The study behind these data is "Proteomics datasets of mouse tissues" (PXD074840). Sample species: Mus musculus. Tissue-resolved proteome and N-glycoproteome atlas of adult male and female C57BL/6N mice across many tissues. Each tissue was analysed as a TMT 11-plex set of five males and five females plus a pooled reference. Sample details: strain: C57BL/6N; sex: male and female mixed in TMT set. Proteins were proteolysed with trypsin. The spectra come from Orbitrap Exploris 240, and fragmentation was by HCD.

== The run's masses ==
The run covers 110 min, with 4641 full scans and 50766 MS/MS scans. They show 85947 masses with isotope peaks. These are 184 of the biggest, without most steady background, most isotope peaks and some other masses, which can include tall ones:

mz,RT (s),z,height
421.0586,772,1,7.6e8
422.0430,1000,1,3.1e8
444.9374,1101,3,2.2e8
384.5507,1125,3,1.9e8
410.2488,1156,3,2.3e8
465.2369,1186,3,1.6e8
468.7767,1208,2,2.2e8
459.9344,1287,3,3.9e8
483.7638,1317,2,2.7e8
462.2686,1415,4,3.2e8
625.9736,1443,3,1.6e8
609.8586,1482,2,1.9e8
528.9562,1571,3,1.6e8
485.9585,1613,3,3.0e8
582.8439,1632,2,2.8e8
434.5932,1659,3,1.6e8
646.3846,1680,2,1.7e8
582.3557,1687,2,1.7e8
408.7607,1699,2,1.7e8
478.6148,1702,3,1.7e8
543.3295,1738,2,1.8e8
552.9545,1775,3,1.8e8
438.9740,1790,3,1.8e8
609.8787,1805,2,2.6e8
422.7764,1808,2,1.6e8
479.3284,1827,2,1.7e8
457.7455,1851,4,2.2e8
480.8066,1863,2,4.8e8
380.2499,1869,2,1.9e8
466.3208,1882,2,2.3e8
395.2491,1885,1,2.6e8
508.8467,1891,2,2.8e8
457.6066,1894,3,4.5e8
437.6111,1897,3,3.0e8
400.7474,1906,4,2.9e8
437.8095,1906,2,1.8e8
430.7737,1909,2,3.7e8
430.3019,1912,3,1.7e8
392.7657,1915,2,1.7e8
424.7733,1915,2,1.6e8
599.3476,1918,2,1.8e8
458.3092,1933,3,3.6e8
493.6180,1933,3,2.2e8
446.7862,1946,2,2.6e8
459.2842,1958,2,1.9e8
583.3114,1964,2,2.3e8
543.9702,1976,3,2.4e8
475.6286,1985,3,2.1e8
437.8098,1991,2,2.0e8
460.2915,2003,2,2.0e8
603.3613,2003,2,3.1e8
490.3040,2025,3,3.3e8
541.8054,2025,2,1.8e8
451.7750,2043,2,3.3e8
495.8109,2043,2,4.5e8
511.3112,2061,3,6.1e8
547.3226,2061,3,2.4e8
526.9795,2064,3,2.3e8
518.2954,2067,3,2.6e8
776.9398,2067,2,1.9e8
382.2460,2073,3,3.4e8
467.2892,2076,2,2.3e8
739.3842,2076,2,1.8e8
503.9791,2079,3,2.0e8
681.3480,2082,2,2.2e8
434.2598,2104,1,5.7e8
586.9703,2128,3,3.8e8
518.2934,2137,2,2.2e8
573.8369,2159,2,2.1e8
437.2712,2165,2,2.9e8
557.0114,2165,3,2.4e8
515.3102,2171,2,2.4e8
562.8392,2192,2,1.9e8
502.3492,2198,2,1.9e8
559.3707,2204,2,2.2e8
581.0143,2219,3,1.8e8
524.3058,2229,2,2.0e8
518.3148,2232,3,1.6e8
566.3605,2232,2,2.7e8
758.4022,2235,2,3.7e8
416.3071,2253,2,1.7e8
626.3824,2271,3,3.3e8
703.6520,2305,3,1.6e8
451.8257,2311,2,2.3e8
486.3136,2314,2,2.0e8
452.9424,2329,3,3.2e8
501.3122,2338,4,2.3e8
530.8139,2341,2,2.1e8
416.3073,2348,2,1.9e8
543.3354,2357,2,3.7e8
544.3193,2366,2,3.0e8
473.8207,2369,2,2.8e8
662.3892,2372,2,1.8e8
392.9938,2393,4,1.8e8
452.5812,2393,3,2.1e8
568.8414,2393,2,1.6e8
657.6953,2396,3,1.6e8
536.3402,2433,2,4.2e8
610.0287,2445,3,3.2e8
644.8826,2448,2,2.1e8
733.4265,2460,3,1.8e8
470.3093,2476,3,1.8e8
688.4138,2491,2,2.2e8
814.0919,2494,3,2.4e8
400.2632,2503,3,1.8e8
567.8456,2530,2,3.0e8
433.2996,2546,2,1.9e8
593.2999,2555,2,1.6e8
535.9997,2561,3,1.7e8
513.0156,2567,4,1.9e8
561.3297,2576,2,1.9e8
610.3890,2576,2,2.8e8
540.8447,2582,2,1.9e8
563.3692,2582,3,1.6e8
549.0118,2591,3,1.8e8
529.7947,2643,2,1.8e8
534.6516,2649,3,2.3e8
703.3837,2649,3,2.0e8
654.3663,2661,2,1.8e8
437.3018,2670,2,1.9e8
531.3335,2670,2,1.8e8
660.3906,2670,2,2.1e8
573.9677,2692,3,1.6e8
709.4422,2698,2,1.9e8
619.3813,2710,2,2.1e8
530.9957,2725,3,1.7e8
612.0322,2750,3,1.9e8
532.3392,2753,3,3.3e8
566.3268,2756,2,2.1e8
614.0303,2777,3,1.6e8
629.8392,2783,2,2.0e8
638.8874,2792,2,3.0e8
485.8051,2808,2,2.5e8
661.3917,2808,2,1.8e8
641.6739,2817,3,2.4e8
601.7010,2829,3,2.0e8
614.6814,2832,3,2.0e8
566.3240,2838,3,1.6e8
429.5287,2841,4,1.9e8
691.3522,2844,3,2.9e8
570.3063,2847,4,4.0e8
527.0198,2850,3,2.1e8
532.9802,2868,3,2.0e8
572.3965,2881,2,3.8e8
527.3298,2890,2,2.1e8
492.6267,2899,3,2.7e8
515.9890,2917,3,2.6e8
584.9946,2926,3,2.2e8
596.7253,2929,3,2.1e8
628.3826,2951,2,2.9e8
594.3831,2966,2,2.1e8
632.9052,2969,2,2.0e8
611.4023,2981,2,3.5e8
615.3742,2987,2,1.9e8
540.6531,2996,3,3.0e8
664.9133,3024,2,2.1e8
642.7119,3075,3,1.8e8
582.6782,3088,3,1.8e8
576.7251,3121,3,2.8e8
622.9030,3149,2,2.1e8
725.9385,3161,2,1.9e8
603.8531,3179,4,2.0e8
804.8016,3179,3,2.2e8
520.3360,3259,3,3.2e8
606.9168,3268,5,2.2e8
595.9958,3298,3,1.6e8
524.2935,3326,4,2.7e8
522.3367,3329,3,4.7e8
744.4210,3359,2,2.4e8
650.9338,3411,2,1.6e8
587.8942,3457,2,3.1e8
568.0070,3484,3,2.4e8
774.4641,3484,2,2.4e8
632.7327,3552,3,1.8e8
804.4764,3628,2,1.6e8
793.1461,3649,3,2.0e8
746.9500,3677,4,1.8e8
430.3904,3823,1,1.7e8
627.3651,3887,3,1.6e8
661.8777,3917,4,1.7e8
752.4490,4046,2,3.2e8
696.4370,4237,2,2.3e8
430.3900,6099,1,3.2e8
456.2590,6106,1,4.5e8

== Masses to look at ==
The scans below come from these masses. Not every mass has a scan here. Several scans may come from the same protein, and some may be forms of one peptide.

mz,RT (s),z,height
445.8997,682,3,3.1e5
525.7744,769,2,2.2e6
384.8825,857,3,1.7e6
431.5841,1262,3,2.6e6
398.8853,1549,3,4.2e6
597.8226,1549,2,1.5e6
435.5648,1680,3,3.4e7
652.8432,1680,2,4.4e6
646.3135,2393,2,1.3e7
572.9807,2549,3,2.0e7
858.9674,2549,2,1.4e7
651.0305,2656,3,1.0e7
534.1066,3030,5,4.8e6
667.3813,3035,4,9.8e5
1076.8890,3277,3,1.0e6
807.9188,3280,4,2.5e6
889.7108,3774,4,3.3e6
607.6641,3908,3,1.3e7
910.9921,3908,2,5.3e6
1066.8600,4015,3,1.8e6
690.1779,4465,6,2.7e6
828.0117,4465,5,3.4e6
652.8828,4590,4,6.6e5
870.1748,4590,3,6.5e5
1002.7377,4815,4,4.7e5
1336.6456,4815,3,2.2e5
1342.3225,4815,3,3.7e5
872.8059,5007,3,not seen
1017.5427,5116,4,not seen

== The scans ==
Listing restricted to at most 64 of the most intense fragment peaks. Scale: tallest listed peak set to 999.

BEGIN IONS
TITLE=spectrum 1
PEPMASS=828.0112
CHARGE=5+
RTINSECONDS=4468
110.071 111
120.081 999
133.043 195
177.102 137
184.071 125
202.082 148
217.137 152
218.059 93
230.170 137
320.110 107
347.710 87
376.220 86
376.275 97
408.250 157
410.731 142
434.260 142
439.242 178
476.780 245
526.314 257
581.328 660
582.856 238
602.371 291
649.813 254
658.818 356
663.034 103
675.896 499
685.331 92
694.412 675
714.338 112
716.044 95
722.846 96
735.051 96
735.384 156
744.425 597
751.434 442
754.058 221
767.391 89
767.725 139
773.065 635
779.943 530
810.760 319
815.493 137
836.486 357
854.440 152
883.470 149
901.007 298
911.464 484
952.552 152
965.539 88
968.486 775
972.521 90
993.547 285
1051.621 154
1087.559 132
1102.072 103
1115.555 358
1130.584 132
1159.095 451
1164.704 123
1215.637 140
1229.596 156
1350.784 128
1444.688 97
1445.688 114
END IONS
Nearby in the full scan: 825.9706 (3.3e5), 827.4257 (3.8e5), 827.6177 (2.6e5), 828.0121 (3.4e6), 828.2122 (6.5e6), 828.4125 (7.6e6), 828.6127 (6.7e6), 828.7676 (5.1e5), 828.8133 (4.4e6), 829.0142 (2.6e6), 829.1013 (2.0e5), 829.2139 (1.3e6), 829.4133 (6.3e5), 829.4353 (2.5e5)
Candidate: [TMT6plex]-GFFLGC[Carbamidomethyl]GFNSAGMMLGGGC[Carbamidomethyl]GQELAHWIVHGRPEK[TMT6plex]
Probability: 99%
Fragment annotation: 110.071 = immonium H; 120.081 = immonium F; 133.043 = immonium C(cam); 184.071 = internal-NS-H2O; 202.082 = internal-NS; 218.059 = internal-GC[Carbamidomethyl]; 230.170 = tag ion; 320.110 = internal-GMM; 376.275 = y1+; 408.250 = y5++; 434.260 = b2+; 476.780 = y6++; 526.314 = y7++; 581.328 = b3+; 582.856 = y8++; 602.371 = y3+; 675.896 = y9++; 694.412 = b4+; 716.044 = y16+++; 735.051 = y17+++; 735.384 = y17+++ isotope; 744.425 = y10++; 751.434 = b5+; 754.058 = y18+++; 773.065 = y19+++; 779.943 = y11++; 810.760 = y20+++; 815.493 = y5+; 836.486 = y12++; 854.440 = y21+++; 883.470 = a6+; 901.007 = y13++; 911.464 = b6+; 952.552 = y6+; 968.486 = b7+; 993.547 = y15++; 1051.621 = y7+; 1087.559 = a8+; 1102.072 = y17++; 1115.555 = b8+; 1130.584 = y18++; 1159.095 = y19++; 1164.704 = y8+; 1215.637 = y20++; 1229.596 = b9+; 1350.784 = y9+; 1444.688 = b12+; 1445.688 = b12+ isotope

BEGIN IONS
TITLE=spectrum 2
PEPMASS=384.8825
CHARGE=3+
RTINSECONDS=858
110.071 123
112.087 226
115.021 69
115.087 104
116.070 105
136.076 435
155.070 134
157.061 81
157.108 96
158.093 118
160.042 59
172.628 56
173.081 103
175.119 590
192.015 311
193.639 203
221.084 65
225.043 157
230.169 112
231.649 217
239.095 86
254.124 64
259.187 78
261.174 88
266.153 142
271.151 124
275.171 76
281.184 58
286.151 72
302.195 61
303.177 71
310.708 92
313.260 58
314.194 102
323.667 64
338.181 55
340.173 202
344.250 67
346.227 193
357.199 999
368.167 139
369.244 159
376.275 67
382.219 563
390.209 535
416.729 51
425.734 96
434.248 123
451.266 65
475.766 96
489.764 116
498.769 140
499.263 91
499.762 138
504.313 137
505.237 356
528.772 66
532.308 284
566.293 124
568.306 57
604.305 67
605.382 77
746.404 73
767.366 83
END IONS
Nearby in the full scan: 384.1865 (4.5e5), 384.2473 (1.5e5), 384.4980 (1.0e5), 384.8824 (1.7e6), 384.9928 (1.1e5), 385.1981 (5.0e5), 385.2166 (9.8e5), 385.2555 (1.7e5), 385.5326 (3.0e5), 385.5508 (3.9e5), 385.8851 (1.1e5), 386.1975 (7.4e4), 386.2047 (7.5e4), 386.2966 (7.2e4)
Candidate: [TMT6plex]-RYVDSQR
Probability: 99%
Fragment annotation: 112.087 = immonium R-NH3; 136.076 = immonium Y; 157.108 = y1-H2O+; 158.093 = y1-NH3+; 175.119 = y1+; 193.639 = b1++; 230.169 = tag ion; 275.171 = b2++; 286.151 = y2-NH3+; 303.177 = y2+; 382.219 = b4++; 390.209 = y3+; 416.729 = b5-H2O++; 425.734 = b5++; 489.764 = b6++; 505.237 = y4+; 532.308 = b2-NH3+; 604.305 = y5+; 746.404 = b4-NH3+; 767.366 = y6+

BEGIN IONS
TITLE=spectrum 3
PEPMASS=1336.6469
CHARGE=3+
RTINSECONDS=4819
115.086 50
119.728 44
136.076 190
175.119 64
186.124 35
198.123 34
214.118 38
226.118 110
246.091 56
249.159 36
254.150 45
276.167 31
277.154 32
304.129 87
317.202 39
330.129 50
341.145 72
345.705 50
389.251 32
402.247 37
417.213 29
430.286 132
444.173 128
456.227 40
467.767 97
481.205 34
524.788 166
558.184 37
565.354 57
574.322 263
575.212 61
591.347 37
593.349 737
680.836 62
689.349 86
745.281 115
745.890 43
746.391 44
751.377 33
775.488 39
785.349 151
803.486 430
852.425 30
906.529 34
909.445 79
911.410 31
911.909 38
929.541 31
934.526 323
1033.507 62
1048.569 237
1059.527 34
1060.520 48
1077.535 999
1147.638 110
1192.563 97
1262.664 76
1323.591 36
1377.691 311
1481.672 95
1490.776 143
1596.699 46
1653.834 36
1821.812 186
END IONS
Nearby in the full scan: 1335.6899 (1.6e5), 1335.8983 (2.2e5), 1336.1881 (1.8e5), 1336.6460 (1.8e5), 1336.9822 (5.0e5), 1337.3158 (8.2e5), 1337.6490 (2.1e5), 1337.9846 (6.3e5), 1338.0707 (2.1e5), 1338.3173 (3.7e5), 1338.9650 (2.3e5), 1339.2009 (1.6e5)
Candidate: [TMT6plex]-SLYPLMNVDDLYGTLYVPQDGTMDPAGTC[Carbamidomethyl]TTLTR
Probability: 99%
Fragment annotation: 136.076 = immonium Y; 175.119 = y1+; 186.124 = y3-H2O++; 198.123 = internal-PQ-CO; 214.118 = internal-NV; 226.118 = internal-PQ; 246.091 = internal-MN; 249.159 = internal-LY-CO; 276.167 = y2+; 277.154 = internal-LY; 317.202 = b1+; 330.129 = internal-VDD; 341.145 = internal-PQD; 389.251 = y3+; 430.286 = b2+; 444.173 = internal-NVDD; 456.227 = internal-PLMN; 565.354 = a3+; 574.322 = y5-NH3+; 591.347 = y5+; 593.349 = b3+; 751.377 = y6+; 775.488 = a5+; 803.486 = b5+; 852.425 = y7+; 906.529 = a6+; 909.445 = y8+; 911.410 = y17++; 911.909 = y17++ isotope; 934.526 = b6+; 1048.569 = b7+; 1059.527 = y10-H2O+; 1077.535 = y10+; 1147.638 = b8+; 1192.563 = y11+; 1262.664 = b9+; 1323.591 = y12+; 1377.691 = b10+; 1481.672 = y14+; 1490.776 = b11+; 1596.699 = y15+; 1653.834 = b12+; 1821.812 = y17+

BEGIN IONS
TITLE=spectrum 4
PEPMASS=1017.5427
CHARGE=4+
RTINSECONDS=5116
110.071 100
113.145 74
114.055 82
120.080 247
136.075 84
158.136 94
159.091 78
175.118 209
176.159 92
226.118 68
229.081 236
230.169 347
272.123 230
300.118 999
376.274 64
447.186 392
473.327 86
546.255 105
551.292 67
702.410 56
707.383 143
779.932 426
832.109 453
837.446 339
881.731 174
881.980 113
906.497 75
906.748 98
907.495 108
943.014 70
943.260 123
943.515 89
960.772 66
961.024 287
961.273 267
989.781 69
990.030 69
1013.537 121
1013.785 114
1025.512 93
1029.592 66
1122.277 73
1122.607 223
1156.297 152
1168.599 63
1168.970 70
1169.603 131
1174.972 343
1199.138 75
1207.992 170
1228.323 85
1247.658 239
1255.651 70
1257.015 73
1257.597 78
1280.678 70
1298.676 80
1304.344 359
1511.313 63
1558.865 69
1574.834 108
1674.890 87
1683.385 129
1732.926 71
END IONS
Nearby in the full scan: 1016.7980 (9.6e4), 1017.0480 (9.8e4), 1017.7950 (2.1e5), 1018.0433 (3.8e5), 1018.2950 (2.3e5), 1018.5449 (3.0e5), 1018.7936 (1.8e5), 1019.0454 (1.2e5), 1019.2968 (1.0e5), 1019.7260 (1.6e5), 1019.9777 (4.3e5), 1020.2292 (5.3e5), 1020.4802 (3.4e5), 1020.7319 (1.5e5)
Candidate: none found

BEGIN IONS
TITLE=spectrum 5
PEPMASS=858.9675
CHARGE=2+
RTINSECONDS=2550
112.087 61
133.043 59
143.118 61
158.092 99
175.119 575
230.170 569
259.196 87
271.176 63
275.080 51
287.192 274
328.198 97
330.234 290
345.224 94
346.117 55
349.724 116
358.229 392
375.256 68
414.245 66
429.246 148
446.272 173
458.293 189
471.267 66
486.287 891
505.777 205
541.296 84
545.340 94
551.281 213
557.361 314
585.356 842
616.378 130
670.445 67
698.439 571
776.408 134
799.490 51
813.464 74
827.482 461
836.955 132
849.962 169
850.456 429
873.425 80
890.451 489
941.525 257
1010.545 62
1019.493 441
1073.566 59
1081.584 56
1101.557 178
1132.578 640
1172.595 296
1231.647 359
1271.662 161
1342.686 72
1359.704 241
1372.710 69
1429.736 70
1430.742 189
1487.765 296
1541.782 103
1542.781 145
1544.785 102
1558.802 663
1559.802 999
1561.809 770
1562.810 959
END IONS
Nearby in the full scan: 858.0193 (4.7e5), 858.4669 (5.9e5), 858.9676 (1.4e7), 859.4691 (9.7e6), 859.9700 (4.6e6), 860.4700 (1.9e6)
Candidate: [TMT6plex]-GAQVIENC[Carbamidomethyl]AVTGIR
Probability: 99%
Fragment annotation: 112.087 = immonium R-NH3; 133.043 = immonium C(cam); 158.092 = y1-NH3+; 175.119 = y1+; 230.170 = tag ion; 259.196 = a1+; 271.176 = y2-NH3+; 275.080 = internal-NC[Carbamidomethyl]; 287.192 = b1+; 328.198 = y3-NH3+; 330.234 = a2+; 345.224 = y3+; 346.117 = internal-NC[Carbamidomethyl]A; 358.229 = b2+; 429.246 = y4-NH3+; 446.272 = y4+; 458.293 = a3+; 486.287 = b3+; 545.340 = y5+; 557.361 = a4+; 585.356 = b4+; 616.378 = y6+; 670.445 = a5+; 698.439 = b5+; 776.408 = y7+; 799.490 = a6+; 827.482 = b6+; 849.962 = prec-H2O++; 850.456 = prec-NH3++; 873.425 = y8-NH3+; 890.451 = y8+; 941.525 = b7+; 1019.493 = y9+; 1073.566 = a8+; 1101.557 = b8+; 1132.578 = y10+; 1172.595 = b9+; 1231.647 = y11+; 1271.662 = b10+; 1342.686 = y12-NH3+; 1359.704 = y12+; 1372.710 = b11+; 1429.736 = b12+; 1430.742 = y13+

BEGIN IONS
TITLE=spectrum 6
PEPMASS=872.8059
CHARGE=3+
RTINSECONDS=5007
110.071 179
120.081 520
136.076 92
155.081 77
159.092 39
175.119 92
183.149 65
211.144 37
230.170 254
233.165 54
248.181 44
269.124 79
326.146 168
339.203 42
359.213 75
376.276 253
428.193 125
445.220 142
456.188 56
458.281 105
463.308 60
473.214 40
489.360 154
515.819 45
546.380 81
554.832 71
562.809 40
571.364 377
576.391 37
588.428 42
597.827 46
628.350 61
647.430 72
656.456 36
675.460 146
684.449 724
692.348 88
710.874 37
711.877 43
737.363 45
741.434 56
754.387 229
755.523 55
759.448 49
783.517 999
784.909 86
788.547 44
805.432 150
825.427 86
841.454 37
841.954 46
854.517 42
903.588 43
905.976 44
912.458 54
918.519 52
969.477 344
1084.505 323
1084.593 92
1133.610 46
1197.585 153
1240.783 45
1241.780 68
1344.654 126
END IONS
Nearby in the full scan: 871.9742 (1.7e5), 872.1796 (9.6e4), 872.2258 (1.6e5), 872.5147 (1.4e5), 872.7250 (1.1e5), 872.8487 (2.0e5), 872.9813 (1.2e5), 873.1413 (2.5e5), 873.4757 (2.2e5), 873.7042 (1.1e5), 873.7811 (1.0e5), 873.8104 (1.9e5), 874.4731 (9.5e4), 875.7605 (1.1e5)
Candidate: no peptide assigned

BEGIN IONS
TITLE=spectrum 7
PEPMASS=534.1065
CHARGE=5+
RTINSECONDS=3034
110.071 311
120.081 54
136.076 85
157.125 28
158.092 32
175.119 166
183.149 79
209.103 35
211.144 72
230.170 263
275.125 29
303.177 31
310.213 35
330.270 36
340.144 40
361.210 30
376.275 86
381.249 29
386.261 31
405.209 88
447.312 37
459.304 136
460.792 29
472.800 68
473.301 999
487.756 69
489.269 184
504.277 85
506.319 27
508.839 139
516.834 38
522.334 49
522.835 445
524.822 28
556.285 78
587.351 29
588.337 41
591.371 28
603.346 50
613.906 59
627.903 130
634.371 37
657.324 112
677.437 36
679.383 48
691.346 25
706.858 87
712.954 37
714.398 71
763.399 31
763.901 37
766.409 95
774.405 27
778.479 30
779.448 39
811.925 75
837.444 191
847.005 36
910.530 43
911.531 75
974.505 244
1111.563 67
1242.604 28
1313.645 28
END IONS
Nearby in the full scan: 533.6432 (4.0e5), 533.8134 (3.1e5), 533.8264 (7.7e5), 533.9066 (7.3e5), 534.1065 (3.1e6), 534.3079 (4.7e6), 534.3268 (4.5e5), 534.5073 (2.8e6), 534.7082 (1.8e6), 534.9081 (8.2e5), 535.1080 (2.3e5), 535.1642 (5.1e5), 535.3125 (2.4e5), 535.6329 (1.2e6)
Candidate: [TMT6plex]-MAGVK[TMT6plex]VPLVAMHHAYVVTER
Probability: 99%
Fragment annotation: 110.071 = immonium H; 136.076 = immonium Y; 158.092 = y1-NH3+; 175.119 = y1+; 183.149 = internal-PL-CO; 209.103 = internal-HA; 211.144 = internal-PL; 230.170 = tag ion; 275.125 = internal-HH; 310.213 = internal-VPL; 340.144 = internal-AMH; 361.210 = b1+; 381.249 = internal-PLVA; 405.209 = y3+; 473.301 = b5++; 487.756 = y8++; 489.269 = b3+; 504.277 = y4+; 522.835 = b6++; 556.285 = y9++; 588.337 = b4+; 603.346 = y5+; 627.903 = b8++; 634.371 = b14+++; 657.324 = y11++; 677.437 = b9++; 706.858 = y12++; 712.954 = b10++; 763.399 = y13++; 763.901 = y13++ isotope; 766.409 = y6+; 778.479 = b11++; 811.925 = y14++; 837.444 = y7+; 847.005 = b12++; 974.505 = y8+; 1111.563 = y9+; 1242.604 = y10+; 1313.645 = y11+

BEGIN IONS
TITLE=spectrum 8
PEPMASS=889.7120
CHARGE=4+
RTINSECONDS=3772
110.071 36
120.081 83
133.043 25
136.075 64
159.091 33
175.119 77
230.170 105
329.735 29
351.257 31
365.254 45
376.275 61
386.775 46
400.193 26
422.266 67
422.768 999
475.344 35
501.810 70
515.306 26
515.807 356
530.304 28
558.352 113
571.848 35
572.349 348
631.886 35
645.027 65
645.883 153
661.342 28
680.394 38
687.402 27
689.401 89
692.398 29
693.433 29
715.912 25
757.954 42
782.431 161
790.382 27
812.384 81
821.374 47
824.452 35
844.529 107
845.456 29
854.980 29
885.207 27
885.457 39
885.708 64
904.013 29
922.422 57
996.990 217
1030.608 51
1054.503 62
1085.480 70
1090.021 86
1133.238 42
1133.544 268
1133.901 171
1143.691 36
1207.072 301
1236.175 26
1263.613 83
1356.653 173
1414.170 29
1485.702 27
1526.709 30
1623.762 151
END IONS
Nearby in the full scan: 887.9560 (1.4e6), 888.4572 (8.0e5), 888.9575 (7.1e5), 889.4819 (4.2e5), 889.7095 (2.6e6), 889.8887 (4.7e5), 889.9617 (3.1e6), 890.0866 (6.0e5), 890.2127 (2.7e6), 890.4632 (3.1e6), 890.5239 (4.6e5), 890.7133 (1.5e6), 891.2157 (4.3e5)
Candidate: [TMT6plex]-K[TMT6plex]AADWLFSADVNRPPGSTVYTC[Carbamidomethyl]MLNQR
Probability: 99%
Fragment annotation: 120.081 = immonium F; 133.043 = immonium C(cam); 136.075 = immonium Y; 159.091 = immonium W; 175.119 = y1+; 230.170 = tag ion; 329.735 = b2++; 365.254 = b3++; 400.193 = y3-NH3+; 422.768 = b4++; 515.807 = b5++; 530.304 = y4+; 572.349 = b6++; 645.027 = b13+++; 645.883 = b7++; 661.342 = y5+; 680.394 = b8-H2O++; 689.401 = b8++; 715.912 = b9-H2O++; 782.431 = b10++; 812.384 = y14++; 821.374 = y6+; 824.452 = b19+++; 844.529 = b4+; 885.207 = prec-H2O++++; 885.457 = prec-NH3++++; 885.708 = prec-NH3++++ isotope; 922.422 = y7+; 996.990 = y17++; 1030.608 = b5+; 1054.503 = y18++; 1085.480 = y8+; 1090.021 = y19++; 1133.544 = y20++; 1143.691 = b6+; 1207.072 = y21++; 1236.175 = b19++; 1263.613 = y22++; 1356.653 = y23++; 1414.170 = y24++; 1526.709 = y13+; 1623.762 = y14+

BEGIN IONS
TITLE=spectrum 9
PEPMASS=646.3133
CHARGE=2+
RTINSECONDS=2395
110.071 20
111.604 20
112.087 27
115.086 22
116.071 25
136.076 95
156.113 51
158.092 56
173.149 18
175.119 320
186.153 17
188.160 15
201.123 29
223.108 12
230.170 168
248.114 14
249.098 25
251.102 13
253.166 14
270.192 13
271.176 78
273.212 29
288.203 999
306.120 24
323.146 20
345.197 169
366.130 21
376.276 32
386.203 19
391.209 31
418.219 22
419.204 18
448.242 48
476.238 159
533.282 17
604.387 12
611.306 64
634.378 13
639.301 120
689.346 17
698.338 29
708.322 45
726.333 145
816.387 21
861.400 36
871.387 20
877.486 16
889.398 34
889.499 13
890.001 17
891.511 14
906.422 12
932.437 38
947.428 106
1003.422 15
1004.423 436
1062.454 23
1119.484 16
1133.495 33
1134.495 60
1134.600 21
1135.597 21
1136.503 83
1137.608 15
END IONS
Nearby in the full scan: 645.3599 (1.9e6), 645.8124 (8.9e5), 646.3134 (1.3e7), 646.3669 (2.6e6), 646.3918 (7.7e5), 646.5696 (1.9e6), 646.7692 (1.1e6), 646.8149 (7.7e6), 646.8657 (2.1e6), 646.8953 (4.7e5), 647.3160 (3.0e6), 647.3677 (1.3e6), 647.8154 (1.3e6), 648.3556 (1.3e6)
Candidate: [TMT6plex]-DMYSYDIR
Probability: 99%
Fragment annotation: 112.087 = immonium R-NH3; 136.076 = immonium Y; 158.092 = y1-NH3+; 175.119 = y1+; 223.108 = internal-YS-CO; 230.170 = tag ion; 251.102 = internal-YS; 270.192 = y2-H2O+; 271.176 = y2-NH3+; 288.203 = y2+; 345.197 = b1+; 366.130 = internal-SYD; 386.203 = y3-NH3+; 448.242 = a2+; 476.238 = b2+; 611.306 = a3+; 639.301 = b3+; 698.338 = a4+; 708.322 = b4-H2O+; 726.333 = b4+; 816.387 = y6+; 861.400 = a5+; 871.387 = b5-H2O+; 889.398 = b5+; 947.428 = y7+; 1004.423 = b6+

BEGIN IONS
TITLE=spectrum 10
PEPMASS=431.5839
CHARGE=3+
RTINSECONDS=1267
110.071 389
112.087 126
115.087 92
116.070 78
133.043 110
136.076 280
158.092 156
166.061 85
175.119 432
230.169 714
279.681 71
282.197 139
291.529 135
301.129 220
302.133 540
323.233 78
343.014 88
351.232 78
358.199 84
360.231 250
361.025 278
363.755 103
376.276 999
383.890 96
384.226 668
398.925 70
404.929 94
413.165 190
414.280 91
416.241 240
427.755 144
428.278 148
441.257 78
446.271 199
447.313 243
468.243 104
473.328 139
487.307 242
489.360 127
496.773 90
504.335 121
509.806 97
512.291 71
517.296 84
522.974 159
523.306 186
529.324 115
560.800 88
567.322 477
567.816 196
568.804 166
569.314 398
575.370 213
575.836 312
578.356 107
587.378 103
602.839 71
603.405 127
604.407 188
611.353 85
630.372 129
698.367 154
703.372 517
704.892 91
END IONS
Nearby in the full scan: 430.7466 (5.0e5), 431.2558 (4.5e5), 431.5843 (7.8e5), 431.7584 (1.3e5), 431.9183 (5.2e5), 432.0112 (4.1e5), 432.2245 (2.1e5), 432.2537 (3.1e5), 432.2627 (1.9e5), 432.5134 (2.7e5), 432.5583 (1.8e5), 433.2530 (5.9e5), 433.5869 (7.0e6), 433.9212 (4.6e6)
Candidate: [TMT6plex]-AREEMAK[TMT6plex]
Probability: 95%
Fragment annotation: 112.087 = immonium R-NH3; 230.169 = tag ion; 358.199 = b4++; 376.276 = y1+; 447.313 = y2+; 496.773 = y6++; 578.356 = y3+; 698.367 = b4-NH3+

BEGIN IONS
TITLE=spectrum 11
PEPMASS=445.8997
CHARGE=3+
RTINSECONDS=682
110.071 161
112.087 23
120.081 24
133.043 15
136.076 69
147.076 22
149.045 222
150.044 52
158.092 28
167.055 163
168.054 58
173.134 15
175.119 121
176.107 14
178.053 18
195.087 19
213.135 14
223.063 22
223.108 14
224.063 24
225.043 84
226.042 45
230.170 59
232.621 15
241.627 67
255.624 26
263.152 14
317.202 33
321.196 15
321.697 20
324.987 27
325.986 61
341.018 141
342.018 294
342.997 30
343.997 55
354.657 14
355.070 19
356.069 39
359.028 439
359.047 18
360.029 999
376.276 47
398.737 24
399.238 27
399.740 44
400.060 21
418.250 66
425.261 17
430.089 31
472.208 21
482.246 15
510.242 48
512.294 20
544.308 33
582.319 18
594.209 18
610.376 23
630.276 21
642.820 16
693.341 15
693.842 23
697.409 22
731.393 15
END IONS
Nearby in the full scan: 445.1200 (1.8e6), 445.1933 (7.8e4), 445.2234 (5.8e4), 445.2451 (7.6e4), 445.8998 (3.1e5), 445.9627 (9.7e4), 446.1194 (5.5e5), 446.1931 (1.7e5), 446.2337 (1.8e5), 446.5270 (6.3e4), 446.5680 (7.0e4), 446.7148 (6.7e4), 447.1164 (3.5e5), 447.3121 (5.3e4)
Candidate: ERSHESYAK[TMT6plex]
Probability: 45%
Fragment annotation: 110.071 = immonium H; 112.087 = immonium R-NH3; 136.076 = immonium Y; 230.170 = tag ion; 255.624 = b4++; 354.657 = b6-H2O++; 376.276 = y1+; 482.246 = a4+; 510.242 = b4+; 610.376 = y3+; 697.409 = y4+

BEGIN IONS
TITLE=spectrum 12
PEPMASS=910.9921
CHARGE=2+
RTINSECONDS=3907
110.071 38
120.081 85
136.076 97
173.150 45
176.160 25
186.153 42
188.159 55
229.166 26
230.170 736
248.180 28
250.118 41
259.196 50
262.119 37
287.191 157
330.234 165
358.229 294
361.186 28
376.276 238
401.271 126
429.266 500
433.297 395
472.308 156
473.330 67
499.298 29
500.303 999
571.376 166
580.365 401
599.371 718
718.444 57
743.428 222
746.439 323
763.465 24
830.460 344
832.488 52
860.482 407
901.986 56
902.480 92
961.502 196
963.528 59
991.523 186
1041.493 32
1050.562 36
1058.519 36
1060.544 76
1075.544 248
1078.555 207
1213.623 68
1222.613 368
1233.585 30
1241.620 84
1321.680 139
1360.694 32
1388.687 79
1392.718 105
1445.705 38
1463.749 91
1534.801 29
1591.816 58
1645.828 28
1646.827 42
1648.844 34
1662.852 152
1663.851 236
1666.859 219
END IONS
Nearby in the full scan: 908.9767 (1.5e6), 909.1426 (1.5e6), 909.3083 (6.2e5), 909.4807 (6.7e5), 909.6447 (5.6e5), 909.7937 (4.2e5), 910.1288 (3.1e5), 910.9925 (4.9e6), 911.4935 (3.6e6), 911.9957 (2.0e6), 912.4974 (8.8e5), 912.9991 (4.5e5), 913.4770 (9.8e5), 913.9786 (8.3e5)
Candidate: [TMT6plex]-GAAAVFNMSYFGK[TMT6plex]
Probability: 99%
Fragment annotation: 120.081 = immonium F; 136.076 = immonium Y; 230.170 = tag ion; 259.196 = a1+; 262.119 = internal-FN; 287.191 = b1+; 330.234 = a2+; 358.229 = b2+; 361.186 = internal-VFN; 376.276 = y1+; 401.271 = a3+; 429.266 = b3+; 433.297 = y2+; 472.308 = a4+; 500.303 = b4+; 571.376 = a5+; 580.365 = y3+; 599.371 = b5+; 718.444 = a6+; 743.428 = y4+; 746.439 = b6+; 830.460 = y5+; 832.488 = a7+; 860.482 = b7+; 901.986 = prec-H2O++; 902.480 = prec-NH3++; 961.502 = y6+; 963.528 = a8+; 991.523 = b8+; 1050.562 = a9+; 1058.519 = y7-NH3+; 1060.544 = b9-H2O+; 1075.544 = y7+; 1078.555 = b9+; 1213.623 = a10+; 1222.613 = y8+; 1241.620 = b10+; 1321.680 = y9+; 1360.694 = a11+; 1388.687 = b11+; 1392.718 = y10+; 1445.705 = b12+; 1463.749 = y11+; 1534.801 = y12+

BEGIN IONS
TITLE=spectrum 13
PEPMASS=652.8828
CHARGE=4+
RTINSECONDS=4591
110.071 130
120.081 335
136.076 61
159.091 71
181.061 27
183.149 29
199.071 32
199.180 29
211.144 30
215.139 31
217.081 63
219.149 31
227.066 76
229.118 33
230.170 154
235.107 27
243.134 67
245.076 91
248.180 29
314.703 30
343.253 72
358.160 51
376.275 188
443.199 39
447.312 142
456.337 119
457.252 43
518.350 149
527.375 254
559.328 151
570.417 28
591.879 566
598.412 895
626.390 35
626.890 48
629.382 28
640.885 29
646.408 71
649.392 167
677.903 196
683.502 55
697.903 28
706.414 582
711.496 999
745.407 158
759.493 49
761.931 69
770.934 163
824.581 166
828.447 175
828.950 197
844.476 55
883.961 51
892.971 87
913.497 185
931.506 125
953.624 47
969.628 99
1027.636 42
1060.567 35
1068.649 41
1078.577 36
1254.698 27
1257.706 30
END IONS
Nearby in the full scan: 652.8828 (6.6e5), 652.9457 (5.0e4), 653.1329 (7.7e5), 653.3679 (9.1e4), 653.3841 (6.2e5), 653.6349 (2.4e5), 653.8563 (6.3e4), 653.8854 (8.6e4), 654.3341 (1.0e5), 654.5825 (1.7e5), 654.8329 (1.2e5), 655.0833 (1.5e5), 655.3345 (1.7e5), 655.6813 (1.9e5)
Candidate: [TMT6plex]-LLAALLEDEGGNGRPLLQAAK[TMT6plex] with an M+1 precursor
Probability: 90%
Fragment annotation: 183.149 = internal-PL-CO; 211.144 = internal-PL; 215.139 = internal-LE-CO; 217.081 = internal-ED-CO; 227.066 = internal-ED-H2O; 230.170 = tag ion; 243.134 = internal-LE; 245.076 = internal-ED; 343.253 = b1+; 358.160 = internal-LED; 376.275 = y1+; 447.312 = y2+; 456.337 = b2+; 518.350 = y3+; 527.375 = b3+; 570.417 = a4+; 591.879 = y9++; 598.412 = b4+; 629.382 = y4-NH3+; 646.408 = y4+; 683.502 = a5+; 711.496 = b5+; 759.493 = y5+; 761.931 = y13-NH3++; 824.581 = b6+; 883.961 = y15-NH3++; 953.624 = b7+; 969.628 = y7+; 1068.649 = b8+

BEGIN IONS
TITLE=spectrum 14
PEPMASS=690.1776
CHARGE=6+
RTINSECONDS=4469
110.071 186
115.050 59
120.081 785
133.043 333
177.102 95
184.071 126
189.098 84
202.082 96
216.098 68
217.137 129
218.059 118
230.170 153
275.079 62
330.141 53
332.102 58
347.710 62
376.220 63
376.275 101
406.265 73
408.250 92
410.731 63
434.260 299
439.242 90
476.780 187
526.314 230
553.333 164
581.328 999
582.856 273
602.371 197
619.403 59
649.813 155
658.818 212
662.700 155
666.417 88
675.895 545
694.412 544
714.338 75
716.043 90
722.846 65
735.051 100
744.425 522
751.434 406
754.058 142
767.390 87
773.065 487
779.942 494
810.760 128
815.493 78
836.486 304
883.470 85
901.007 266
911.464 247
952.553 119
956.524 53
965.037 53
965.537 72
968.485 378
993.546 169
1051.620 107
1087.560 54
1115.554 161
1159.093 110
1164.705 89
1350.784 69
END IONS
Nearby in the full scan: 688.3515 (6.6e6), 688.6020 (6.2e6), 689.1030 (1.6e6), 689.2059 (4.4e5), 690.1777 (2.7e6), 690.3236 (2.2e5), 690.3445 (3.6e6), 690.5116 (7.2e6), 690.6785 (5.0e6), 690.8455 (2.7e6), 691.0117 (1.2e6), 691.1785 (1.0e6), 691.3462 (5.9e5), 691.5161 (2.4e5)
Same neutral mass as scan 1, at another charge and at about the same time. The peaks in common include scan 1's y13++, y15++, y16+++, y17+++, y18+++, y19++, y19+++ and y20+++.
Candidate: [TMT6plex]-GFFLGC[Carbamidomethyl]GFNSAGMMLGGGC[Carbamidomethyl]GQELAHWIVHGRPEK[TMT6plex]
Probability: 99%
Fragment annotation: 110.071 = immonium H; 115.050 = internal-GG; 120.081 = immonium F; 133.043 = immonium C(cam); 184.071 = internal-NS-H2O; 202.082 = internal-NS; 216.098 = internal-SAG; 218.059 = internal-GC[Carbamidomethyl]; 230.170 = tag ion; 275.079 = internal-GC[Carbamidomethyl]G; 330.141 = internal-NSAG; 332.102 = internal-GGGC[Carbamidomethyl]; 376.275 = y1+; 406.265 = a2+; 408.250 = y5++; 434.260 = b2+; 476.780 = y6++; 526.314 = y7++; 553.333 = a3+; 581.328 = b3+; 582.856 = y8++; 602.371 = y3+; 662.700 = y15+++; 666.417 = a4+; 675.895 = y9++; 694.412 = b4+; 716.043 = y16+++; 735.051 = y17+++; 744.425 = y10++; 751.434 = b5+; 754.058 = y18+++; 773.065 = y19+++; 779.942 = y11++; 810.760 = y20+++; 815.493 = y5+; 836.486 = y12++; 883.470 = a6+; 901.007 = y13++; 911.464 = b6+; 952.553 = y6+; 956.524 = y14-NH3++; 965.037 = y14++; 965.537 = y14++ isotope; 968.485 = b7+; 993.546 = y15++; 1051.620 = y7+; 1087.560 = a8+; 1115.554 = b8+; 1159.093 = y19++; 1164.705 = y8+; 1350.784 = y9+

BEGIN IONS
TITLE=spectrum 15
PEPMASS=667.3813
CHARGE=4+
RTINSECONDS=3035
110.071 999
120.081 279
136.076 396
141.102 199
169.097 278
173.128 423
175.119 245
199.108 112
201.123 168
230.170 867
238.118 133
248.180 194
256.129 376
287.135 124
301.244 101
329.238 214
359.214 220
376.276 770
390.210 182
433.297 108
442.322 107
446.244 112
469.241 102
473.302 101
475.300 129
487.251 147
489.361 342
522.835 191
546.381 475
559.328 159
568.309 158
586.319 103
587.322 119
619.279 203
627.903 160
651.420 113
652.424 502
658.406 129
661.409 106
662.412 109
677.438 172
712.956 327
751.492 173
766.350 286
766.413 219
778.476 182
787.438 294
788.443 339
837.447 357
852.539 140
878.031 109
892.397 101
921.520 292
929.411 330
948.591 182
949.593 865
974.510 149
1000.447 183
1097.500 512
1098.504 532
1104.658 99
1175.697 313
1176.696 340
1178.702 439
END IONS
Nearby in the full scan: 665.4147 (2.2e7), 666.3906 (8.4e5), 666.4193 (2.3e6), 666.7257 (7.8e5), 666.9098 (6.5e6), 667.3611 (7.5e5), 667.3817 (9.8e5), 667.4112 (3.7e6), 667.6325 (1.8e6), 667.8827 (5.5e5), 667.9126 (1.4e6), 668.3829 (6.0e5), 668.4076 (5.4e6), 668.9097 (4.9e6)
The same neutral mass as scan 7, in a different charge state and at about the same time. Recurring here: scan 7's b8++, b9++, b10++, b11++, y1+, y6+, y7+ and y8+.
Candidate: [TMT6plex]-MAGVK[TMT6plex]VPLVAMHHAYVVTER
Probability: 99%
Fragment annotation: 110.071 = immonium H; 136.076 = immonium Y; 175.119 = y1+; 230.170 = tag ion; 287.135 = y2-NH3+; 473.302 = b5++; 487.251 = y4-NH3+; 522.835 = b6++; 586.319 = y5-NH3+; 627.903 = b8++; 677.438 = b9++; 712.956 = b10++; 766.413 = y6+; 778.476 = b11++; 837.447 = y7+; 974.510 = y8+

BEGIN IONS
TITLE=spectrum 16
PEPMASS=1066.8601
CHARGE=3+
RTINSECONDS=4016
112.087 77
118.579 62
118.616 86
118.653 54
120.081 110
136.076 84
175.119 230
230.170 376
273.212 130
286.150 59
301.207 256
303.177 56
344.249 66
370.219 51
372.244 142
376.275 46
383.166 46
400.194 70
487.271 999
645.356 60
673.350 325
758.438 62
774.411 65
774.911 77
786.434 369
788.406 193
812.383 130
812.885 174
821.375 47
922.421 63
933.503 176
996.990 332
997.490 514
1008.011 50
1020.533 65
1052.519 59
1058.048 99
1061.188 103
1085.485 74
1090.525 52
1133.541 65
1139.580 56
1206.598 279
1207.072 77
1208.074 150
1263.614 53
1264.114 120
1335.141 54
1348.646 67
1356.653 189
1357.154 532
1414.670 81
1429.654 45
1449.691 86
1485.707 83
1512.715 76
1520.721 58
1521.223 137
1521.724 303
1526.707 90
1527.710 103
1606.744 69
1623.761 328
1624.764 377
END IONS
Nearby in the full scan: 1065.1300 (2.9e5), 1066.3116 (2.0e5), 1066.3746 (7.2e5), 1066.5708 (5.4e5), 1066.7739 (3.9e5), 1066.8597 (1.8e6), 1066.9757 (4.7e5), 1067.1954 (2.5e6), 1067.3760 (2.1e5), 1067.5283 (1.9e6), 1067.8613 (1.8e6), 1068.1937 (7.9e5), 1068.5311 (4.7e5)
Against scan 8, this peptide measures about 357.26 Da lighter. Recurring here: scan 8's y13+, y14+, y14++, y17++, y20++, y21++, y22++ and y23++. Moved by the same mass: scan 8's b4+ to 487.271 (b3+ here), b5+ to 673.350 (b4+ here), b6+ to 786.434 (b5+ here).
Candidate: [TMT6plex]-AADWLFSADVNRPPGSTVYTC[Carbamidomethyl]MLNQR
Probability: 99%
Fragment annotation: 112.087 = immonium R-NH3; 120.081 = immonium F; 136.076 = immonium Y; 175.119 = y1+; 230.170 = tag ion; 273.212 = a1+; 286.150 = y2-NH3+; 301.207 = b1+; 303.177 = y2+; 344.249 = a2+; 370.219 = internal-VNR; 372.244 = b2+; 400.194 = y3-NH3+; 487.271 = b3+; 645.356 = a4+; 673.350 = b4+; 758.438 = a5+; 786.434 = b5+; 788.406 = b12++; 812.383 = y14++; 812.885 = y14++ isotope; 821.375 = y6+; 922.421 = y7+; 933.503 = b6+; 996.990 = y17++; 997.490 = y17++ isotope; 1008.011 = b17++; 1020.533 = b7+; 1061.188 = prec-NH3+++; 1085.485 = y8+; 1133.541 = y20++; 1206.598 = b9+; 1207.072 = y21++; 1263.614 = y22++; 1264.114 = y22++ isotope; 1335.141 = b22++; 1356.653 = y23++; 1357.154 = y23++ isotope; 1429.654 = y12+; 1449.691 = y25++; 1526.707 = y13+; 1527.710 = y13+ isotope; 1606.744 = y14-NH3+; 1623.761 = y14+; 1624.764 = y14+ isotope

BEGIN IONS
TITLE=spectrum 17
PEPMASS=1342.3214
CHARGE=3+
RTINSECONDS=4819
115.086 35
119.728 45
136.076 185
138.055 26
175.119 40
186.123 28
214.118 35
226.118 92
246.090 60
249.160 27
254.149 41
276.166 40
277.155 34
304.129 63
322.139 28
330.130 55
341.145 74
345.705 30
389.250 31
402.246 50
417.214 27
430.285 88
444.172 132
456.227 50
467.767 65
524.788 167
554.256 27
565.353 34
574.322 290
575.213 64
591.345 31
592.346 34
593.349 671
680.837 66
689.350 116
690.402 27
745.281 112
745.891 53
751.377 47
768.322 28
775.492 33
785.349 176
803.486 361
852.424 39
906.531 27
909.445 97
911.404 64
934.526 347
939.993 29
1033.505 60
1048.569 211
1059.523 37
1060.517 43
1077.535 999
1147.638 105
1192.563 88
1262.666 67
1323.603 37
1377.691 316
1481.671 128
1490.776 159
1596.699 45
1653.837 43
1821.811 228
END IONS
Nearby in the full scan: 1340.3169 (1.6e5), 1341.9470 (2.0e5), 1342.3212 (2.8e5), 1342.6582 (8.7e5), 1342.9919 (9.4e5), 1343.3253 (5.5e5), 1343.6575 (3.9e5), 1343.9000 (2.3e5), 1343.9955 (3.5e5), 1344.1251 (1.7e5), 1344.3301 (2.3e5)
Candidate: [TMT6plex]-SLYPLMNVDDLYGTLYVP[Oxidation]QDGTMDPAGTC[Carbamidomethyl]TTLTR with an M+1 precursor
Probability: 90%
Fragment annotation: 136.076 = immonium Y; 175.119 = y1+; 186.123 = y3-H2O++; 214.118 = internal-NV; 226.118 = internal-PAG; 246.090 = internal-MN; 249.160 = internal-LY-CO; 276.166 = y2+; 277.155 = internal-LY; 304.129 = internal-YGT-H2O; 322.139 = internal-YGT; 330.130 = internal-VDD; 341.145 = internal-DPAG; 389.250 = y3+; 430.285 = b2+; 444.172 = internal-NVDD; 456.227 = internal-PLMN; 565.353 = a3+; 574.322 = y5-NH3+; 591.345 = y5+; 592.346 = y5+ isotope; 593.349 = b3+; 690.402 = b4+; 751.377 = y6+; 775.492 = a5+; 803.486 = b5+; 852.424 = y7+; 906.531 = a6+; 909.445 = y8+; 934.526 = b6+; 1048.569 = b7+; 1059.523 = y10-H2O+; 1060.517 = y10-NH3+; 1077.535 = y10+; 1147.638 = b8+; 1192.563 = y11+; 1262.666 = b9+; 1323.603 = y12+; 1377.691 = b10+; 1481.671 = y14+; 1490.776 = b11+; 1596.699 = y15+; 1653.837 = b12+

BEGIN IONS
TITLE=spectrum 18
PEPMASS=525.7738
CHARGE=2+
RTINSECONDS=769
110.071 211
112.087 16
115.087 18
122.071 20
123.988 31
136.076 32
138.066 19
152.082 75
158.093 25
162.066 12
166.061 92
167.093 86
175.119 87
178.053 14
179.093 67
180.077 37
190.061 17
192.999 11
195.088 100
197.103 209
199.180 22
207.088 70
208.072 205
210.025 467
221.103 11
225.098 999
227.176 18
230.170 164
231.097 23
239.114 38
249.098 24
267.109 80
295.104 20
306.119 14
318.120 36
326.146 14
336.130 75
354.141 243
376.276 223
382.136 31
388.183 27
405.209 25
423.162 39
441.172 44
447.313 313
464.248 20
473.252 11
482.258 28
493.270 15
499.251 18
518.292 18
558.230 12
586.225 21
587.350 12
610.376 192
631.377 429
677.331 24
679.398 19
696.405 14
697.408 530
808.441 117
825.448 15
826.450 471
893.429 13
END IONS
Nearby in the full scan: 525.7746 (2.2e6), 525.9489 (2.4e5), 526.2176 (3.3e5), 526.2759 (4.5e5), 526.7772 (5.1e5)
Candidate: SHESYAK[TMT6plex]
Probability: 99%
Fragment annotation: 110.071 = immonium H; 136.076 = immonium Y; 197.103 = a2+; 207.088 = b2-H2O+; 225.098 = b2+; 230.170 = tag ion; 239.114 = internal-HE-CO; 249.098 = internal-HE-H2O; 267.109 = internal-HE; 326.146 = a3+; 336.130 = b3-H2O+; 354.141 = b3+; 376.276 = y1+; 423.162 = b4-H2O+; 441.172 = b4+; 447.313 = y2+; 473.252 = y6-H2O++; 482.258 = y6++; 586.225 = b5-H2O+; 610.376 = y3+; 679.398 = y4-H2O+; 697.408 = y4+; 808.441 = y5-H2O+; 826.450 = y5+

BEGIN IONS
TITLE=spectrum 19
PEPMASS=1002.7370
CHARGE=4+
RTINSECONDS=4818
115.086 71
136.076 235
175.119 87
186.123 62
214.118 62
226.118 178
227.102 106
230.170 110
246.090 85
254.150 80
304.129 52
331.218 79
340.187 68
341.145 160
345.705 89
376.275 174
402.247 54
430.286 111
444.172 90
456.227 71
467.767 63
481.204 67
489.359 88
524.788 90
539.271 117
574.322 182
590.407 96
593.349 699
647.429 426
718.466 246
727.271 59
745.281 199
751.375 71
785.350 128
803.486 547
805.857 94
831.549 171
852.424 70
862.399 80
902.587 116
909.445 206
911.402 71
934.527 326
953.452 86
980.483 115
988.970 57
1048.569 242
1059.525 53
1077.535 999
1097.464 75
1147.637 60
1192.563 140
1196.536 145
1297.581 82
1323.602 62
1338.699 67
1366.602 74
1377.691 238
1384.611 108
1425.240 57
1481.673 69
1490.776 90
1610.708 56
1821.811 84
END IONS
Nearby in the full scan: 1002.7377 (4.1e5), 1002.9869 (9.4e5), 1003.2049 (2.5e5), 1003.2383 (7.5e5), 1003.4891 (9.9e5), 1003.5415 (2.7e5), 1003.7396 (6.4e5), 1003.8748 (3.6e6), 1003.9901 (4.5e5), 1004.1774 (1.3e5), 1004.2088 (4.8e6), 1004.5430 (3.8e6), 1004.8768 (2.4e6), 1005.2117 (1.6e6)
Same neutral mass as scan 3, in a different charge state and at about the same time. Shared peaks include scan 3's y7+, y8+, y10+, y11+, y12+, y14+, y17+ and y17++.
Candidate: [TMT6plex]-SLYPLMNVDDLYGTLYVPQDGTMDPAGTC[Carbamidomethyl]TTLTR
Probability: 99%
Fragment annotation: 136.076 = immonium Y; 175.119 = y1+; 186.123 = y3-H2O++; 214.118 = internal-NV; 226.118 = internal-PQ; 230.170 = tag ion; 246.090 = internal-MN; 341.145 = internal-PQD; 430.286 = b2+; 444.172 = internal-NVDD; 456.227 = internal-PLMN; 539.271 = y10++; 574.322 = y5-NH3+; 593.349 = b3+; 751.375 = y6+; 803.486 = b5+; 852.424 = y7+; 909.445 = y8+; 911.402 = y17++; 934.527 = b6+; 980.483 = y9+; 1048.569 = b7+; 1059.525 = y10-H2O+; 1077.535 = y10+; 1147.637 = b8+; 1192.563 = y11+; 1323.602 = y12+; 1377.691 = b10+; 1481.673 = y14+; 1490.776 = b11+; 1821.811 = y17+

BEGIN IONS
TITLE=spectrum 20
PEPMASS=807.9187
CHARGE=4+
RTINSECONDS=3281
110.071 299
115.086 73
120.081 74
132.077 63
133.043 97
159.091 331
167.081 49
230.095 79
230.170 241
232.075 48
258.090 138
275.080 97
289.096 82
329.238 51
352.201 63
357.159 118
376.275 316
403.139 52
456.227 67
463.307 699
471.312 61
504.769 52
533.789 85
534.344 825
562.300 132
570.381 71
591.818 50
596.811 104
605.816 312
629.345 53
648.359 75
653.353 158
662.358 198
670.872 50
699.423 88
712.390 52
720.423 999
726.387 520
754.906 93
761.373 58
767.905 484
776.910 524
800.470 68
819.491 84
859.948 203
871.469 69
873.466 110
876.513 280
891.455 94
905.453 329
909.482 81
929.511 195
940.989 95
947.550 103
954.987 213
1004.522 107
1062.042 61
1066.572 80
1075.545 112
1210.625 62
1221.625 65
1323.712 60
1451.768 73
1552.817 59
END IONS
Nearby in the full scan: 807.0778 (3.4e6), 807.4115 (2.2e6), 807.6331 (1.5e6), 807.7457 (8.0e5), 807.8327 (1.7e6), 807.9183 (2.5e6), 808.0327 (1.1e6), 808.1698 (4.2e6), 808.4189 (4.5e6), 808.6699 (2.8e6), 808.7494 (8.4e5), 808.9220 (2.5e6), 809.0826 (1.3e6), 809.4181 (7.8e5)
Candidate: [TMT6plex]-VAAVETEHGSIQTPC[Carbamidomethyl]VVNC[Carbamidomethyl]AGVWASK[TMT6plex]
Probability: 99%
Fragment annotation: 110.071 = immonium H; 133.043 = immonium C(cam); 159.091 = immonium W; 230.095 = internal-PC[Carbamidomethyl]-CO; 230.170 = tag ion; 232.075 = internal-C[Carbamidomethyl]A; 258.090 = internal-PC[Carbamidomethyl]; 275.080 = internal-NC[Carbamidomethyl]; 289.096 = internal-C[Carbamidomethyl]AG; 329.238 = b1+; 352.201 = y4-NH3++; 357.159 = internal-PC[Carbamidomethyl]V; 376.275 = y1+; 403.139 = internal-NC[Carbamidomethyl]AG; 456.227 = internal-PC[Carbamidomethyl]VV; 463.307 = y2+; 471.312 = b3+; 533.789 = b8++; 534.344 = y3+; 562.300 = b9++; 570.381 = b4+; 596.811 = b10-H2O++; 605.816 = b10++; 653.353 = b11-H2O++; 662.358 = b11++; 699.423 = b5+; 720.423 = y4+; 726.387 = b12++; 767.905 = b13-H2O++; 776.910 = b13++; 800.470 = b6+; 819.491 = y5+; 876.513 = y6+; 905.453 = b15++; 929.511 = b7+; 947.550 = y7+; 954.987 = b16++; 1004.522 = b17++; 1066.572 = b8+; 1210.625 = b10+; 1221.625 = y9+; 1323.712 = b11+; 1451.768 = b12+; 1552.817 = b13+

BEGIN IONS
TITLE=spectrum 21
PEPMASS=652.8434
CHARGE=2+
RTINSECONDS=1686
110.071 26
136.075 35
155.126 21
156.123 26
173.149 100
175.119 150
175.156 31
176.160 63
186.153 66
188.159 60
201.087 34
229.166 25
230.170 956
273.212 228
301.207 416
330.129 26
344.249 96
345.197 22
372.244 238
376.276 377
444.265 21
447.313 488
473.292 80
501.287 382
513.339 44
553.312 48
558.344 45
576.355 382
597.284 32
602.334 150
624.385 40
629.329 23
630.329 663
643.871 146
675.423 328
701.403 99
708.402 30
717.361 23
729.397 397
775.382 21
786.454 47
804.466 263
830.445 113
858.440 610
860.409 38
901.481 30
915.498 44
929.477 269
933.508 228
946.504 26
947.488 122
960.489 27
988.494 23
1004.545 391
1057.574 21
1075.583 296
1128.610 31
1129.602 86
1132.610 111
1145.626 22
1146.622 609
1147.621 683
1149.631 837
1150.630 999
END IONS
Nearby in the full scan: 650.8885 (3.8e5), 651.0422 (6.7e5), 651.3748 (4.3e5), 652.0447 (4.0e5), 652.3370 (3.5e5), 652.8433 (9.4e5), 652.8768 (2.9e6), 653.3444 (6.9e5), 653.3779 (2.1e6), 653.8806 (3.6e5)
Candidate: [TMT6plex]-DHDASVYLR
Probability: 90%
Fragment annotation: 110.071 = immonium H; 136.075 = immonium Y; 175.119 = y1+; 230.170 = tag ion; 345.197 = b1+; 597.284 = b3+; 708.402 = y6+; 960.489 = y8+

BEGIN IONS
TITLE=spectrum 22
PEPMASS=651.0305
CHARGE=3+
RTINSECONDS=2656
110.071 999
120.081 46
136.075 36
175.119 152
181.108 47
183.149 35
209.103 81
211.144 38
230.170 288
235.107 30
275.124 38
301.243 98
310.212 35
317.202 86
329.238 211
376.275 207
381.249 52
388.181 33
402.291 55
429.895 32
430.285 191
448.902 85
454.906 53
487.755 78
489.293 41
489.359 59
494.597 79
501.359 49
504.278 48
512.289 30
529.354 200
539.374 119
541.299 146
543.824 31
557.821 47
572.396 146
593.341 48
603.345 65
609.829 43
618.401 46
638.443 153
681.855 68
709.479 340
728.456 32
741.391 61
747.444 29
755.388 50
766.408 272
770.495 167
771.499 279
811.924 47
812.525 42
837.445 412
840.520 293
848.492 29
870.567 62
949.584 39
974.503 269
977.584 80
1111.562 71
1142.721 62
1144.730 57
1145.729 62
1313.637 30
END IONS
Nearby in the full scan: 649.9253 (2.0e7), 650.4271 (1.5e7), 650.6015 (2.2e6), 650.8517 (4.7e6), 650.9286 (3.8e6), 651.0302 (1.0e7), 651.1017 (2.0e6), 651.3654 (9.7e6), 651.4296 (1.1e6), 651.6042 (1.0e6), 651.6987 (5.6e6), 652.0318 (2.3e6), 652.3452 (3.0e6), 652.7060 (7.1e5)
Against scan 15, this peptide measures about 715.43 Da lighter. The peaks in common include that scan's y1+, y6+, y7+ and y8+.
Candidate: [TMT6plex]-VPLVAMHHAYVVTER
Probability: 99%
Fragment annotation: 110.071 = immonium H; 136.075 = immonium Y; 175.119 = y1+; 181.108 = internal-HA-CO; 183.149 = internal-PL-CO; 209.103 = internal-HA; 211.144 = internal-PL; 230.170 = tag ion; 235.107 = internal-AY; 275.124 = internal-HH; 301.243 = a1+; 310.212 = internal-PLV; 329.238 = b1+; 381.249 = internal-PLVA; 388.181 = y3-NH3+; 487.755 = y8++; 489.293 = b7++; 504.278 = y4+; 512.289 = internal-PLVAM; 539.374 = b3+; 557.821 = b8++; 593.341 = b9++; 603.345 = y5+; 638.443 = b4+; 709.479 = b5+; 766.408 = y6+; 811.924 = y14++; 812.525 = a6+; 837.445 = y7+; 840.520 = b6+; 949.584 = a7+; 974.503 = y8+; 977.584 = b7+; 1111.562 = y9+; 1313.637 = y11+

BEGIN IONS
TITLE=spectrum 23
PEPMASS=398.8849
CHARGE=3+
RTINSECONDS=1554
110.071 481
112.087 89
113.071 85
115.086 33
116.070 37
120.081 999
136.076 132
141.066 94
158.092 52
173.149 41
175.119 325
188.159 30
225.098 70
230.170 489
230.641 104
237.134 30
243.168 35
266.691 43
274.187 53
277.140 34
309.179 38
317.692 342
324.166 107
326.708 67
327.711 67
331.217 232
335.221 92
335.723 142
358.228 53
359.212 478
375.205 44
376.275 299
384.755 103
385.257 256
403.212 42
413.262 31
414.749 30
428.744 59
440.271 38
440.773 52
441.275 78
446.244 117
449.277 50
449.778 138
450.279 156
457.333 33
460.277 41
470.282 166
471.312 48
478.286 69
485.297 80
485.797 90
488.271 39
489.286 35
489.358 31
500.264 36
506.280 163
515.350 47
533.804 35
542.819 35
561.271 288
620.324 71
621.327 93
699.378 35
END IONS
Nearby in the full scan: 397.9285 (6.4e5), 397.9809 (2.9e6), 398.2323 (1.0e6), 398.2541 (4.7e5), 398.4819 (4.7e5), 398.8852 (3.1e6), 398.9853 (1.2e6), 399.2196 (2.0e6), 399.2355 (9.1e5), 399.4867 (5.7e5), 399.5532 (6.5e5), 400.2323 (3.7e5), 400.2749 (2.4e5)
Candidate: [TMT6plex]-TDDFGVRR
Probability: 95%
Fragment annotation: 112.087 = immonium R-NH3; 120.081 = immonium F; 158.092 = y1-NH3+; 175.119 = y1+; 230.170 = tag ion; 309.179 = y5-NH3++; 317.692 = y5++; 331.217 = b1+; 375.205 = y6++; 413.262 = y3-NH3+; 446.244 = b2+; 470.282 = y4-NH3+; 561.271 = b3+

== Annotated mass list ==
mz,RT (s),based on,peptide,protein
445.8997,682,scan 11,ERSHESYAK[TMT6plex] (only a guess),"Sardh, if the peptide is right"
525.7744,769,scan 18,SHESYAK[TMT6plex],Sardh
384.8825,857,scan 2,[TMT6plex]-RYVDSQR,Fmo5
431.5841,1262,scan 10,[TMT6plex]-AREEMAK[TMT6plex],Fmo5
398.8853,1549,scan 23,[TMT6plex]-TDDFGVRR,Sardh
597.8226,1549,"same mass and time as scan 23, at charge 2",[TMT6plex]-TDDFGVRR,Sardh
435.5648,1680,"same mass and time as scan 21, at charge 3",[TMT6plex]-DHDASVYLR,Sardh
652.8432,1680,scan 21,[TMT6plex]-DHDASVYLR,Sardh
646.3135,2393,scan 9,[TMT6plex]-DMYSYDIR,Sardh
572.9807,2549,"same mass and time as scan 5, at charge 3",[TMT6plex]-GAQVIENC[Carbamidomethyl]AVTGIR,Sardh
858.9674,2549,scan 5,[TMT6plex]-GAQVIENC[Carbamidomethyl]AVTGIR,Sardh
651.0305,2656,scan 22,[TMT6plex]-VPLVAMHHAYVVTER,Sardh
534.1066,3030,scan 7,[TMT6plex]-MAGVK[TMT6plex]VPLVAMHHAYVVTER,Sardh
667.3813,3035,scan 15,[TMT6plex]-MAGVK[TMT6plex]VPLVAMHHAYVVTER,Sardh
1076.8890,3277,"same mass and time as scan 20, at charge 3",[TMT6plex]-VAAVETEHGSIQTPC[Carbamidomethyl]VVNC[Carbamidomethyl]AGVWASK[TMT6plex],Sardh
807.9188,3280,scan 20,[TMT6plex]-VAAVETEHGSIQTPC[Carbamidomethyl]VVNC[Carbamidomethyl]AGVWASK[TMT6plex],Sardh
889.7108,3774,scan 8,[TMT6plex]-K[TMT6plex]AADWLFSADVNRPPGSTVYTC[Carbamidomethyl]MLNQR,Sardh
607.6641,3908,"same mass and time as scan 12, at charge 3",[TMT6plex]-GAAAVFNMSYFGK[TMT6plex],Sardh
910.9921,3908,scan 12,[TMT6plex]-GAAAVFNMSYFGK[TMT6plex],Sardh
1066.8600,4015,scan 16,[TMT6plex]-AADWLFSADVNRPPGSTVYTC[Carbamidomethyl]MLNQR,Sardh
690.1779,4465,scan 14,[TMT6plex]-GFFLGC[Carbamidomethyl]GFNSAGMMLGGGC[Carbamidomethyl]GQELAHWIVHGRPEK[TMT6plex],Sardh
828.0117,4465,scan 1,[TMT6plex]-GFFLGC[Carbamidomethyl]GFNSAGMMLGGGC[Carbamidomethyl]GQELAHWIVHGRPEK[TMT6plex],Sardh
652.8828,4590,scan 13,[TMT6plex]-LLAALLEDEGGNGRPLLQAAK[TMT6plex] with an M+1 precursor,Tln1
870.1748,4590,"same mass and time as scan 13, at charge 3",[TMT6plex]-LLAALLEDEGGNGRPLLQAAK[TMT6plex] with an M+1 precursor,Tln1
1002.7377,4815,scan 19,[TMT6plex]-SLYPLMNVDDLYGTLYVPQDGTMDPAGTC[Carbamidomethyl]TTLTR,Sardh
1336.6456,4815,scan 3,[TMT6plex]-SLYPLMNVDDLYGTLYVPQDGTMDPAGTC[Carbamidomethyl]TTLTR,Sardh
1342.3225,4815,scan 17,[TMT6plex]-SLYPLMNVDDLYGTLYVP[Oxidation]QDGTMDPAGTC[Carbamidomethyl]TTLTR with an M+1 precursor,Sardh
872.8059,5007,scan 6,unassigned,-
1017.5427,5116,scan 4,unassigned,-

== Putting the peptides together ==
- Scans 1, 3, 5, 7, 8, 9, 12, 14, 15, 16, 17, 18, 19, 20, 21, 22 and 23: 13 peptides of Sarcosine dehydrogenase, mitochondrial (Sardh, Q99LB7). These scans cover residues 190-223, 229-242, 245-278, 282-301, 313-321, 403-444, 461-467, 567-579 and 589-615 of its 919 residues. Scan 11 may belong here too.
- Scans 2 and 10: 2 peptides of Flavin-containing monooxygenase 5 (Fmo5, P97872). These scans cover residues 412-425 of its 533 residues.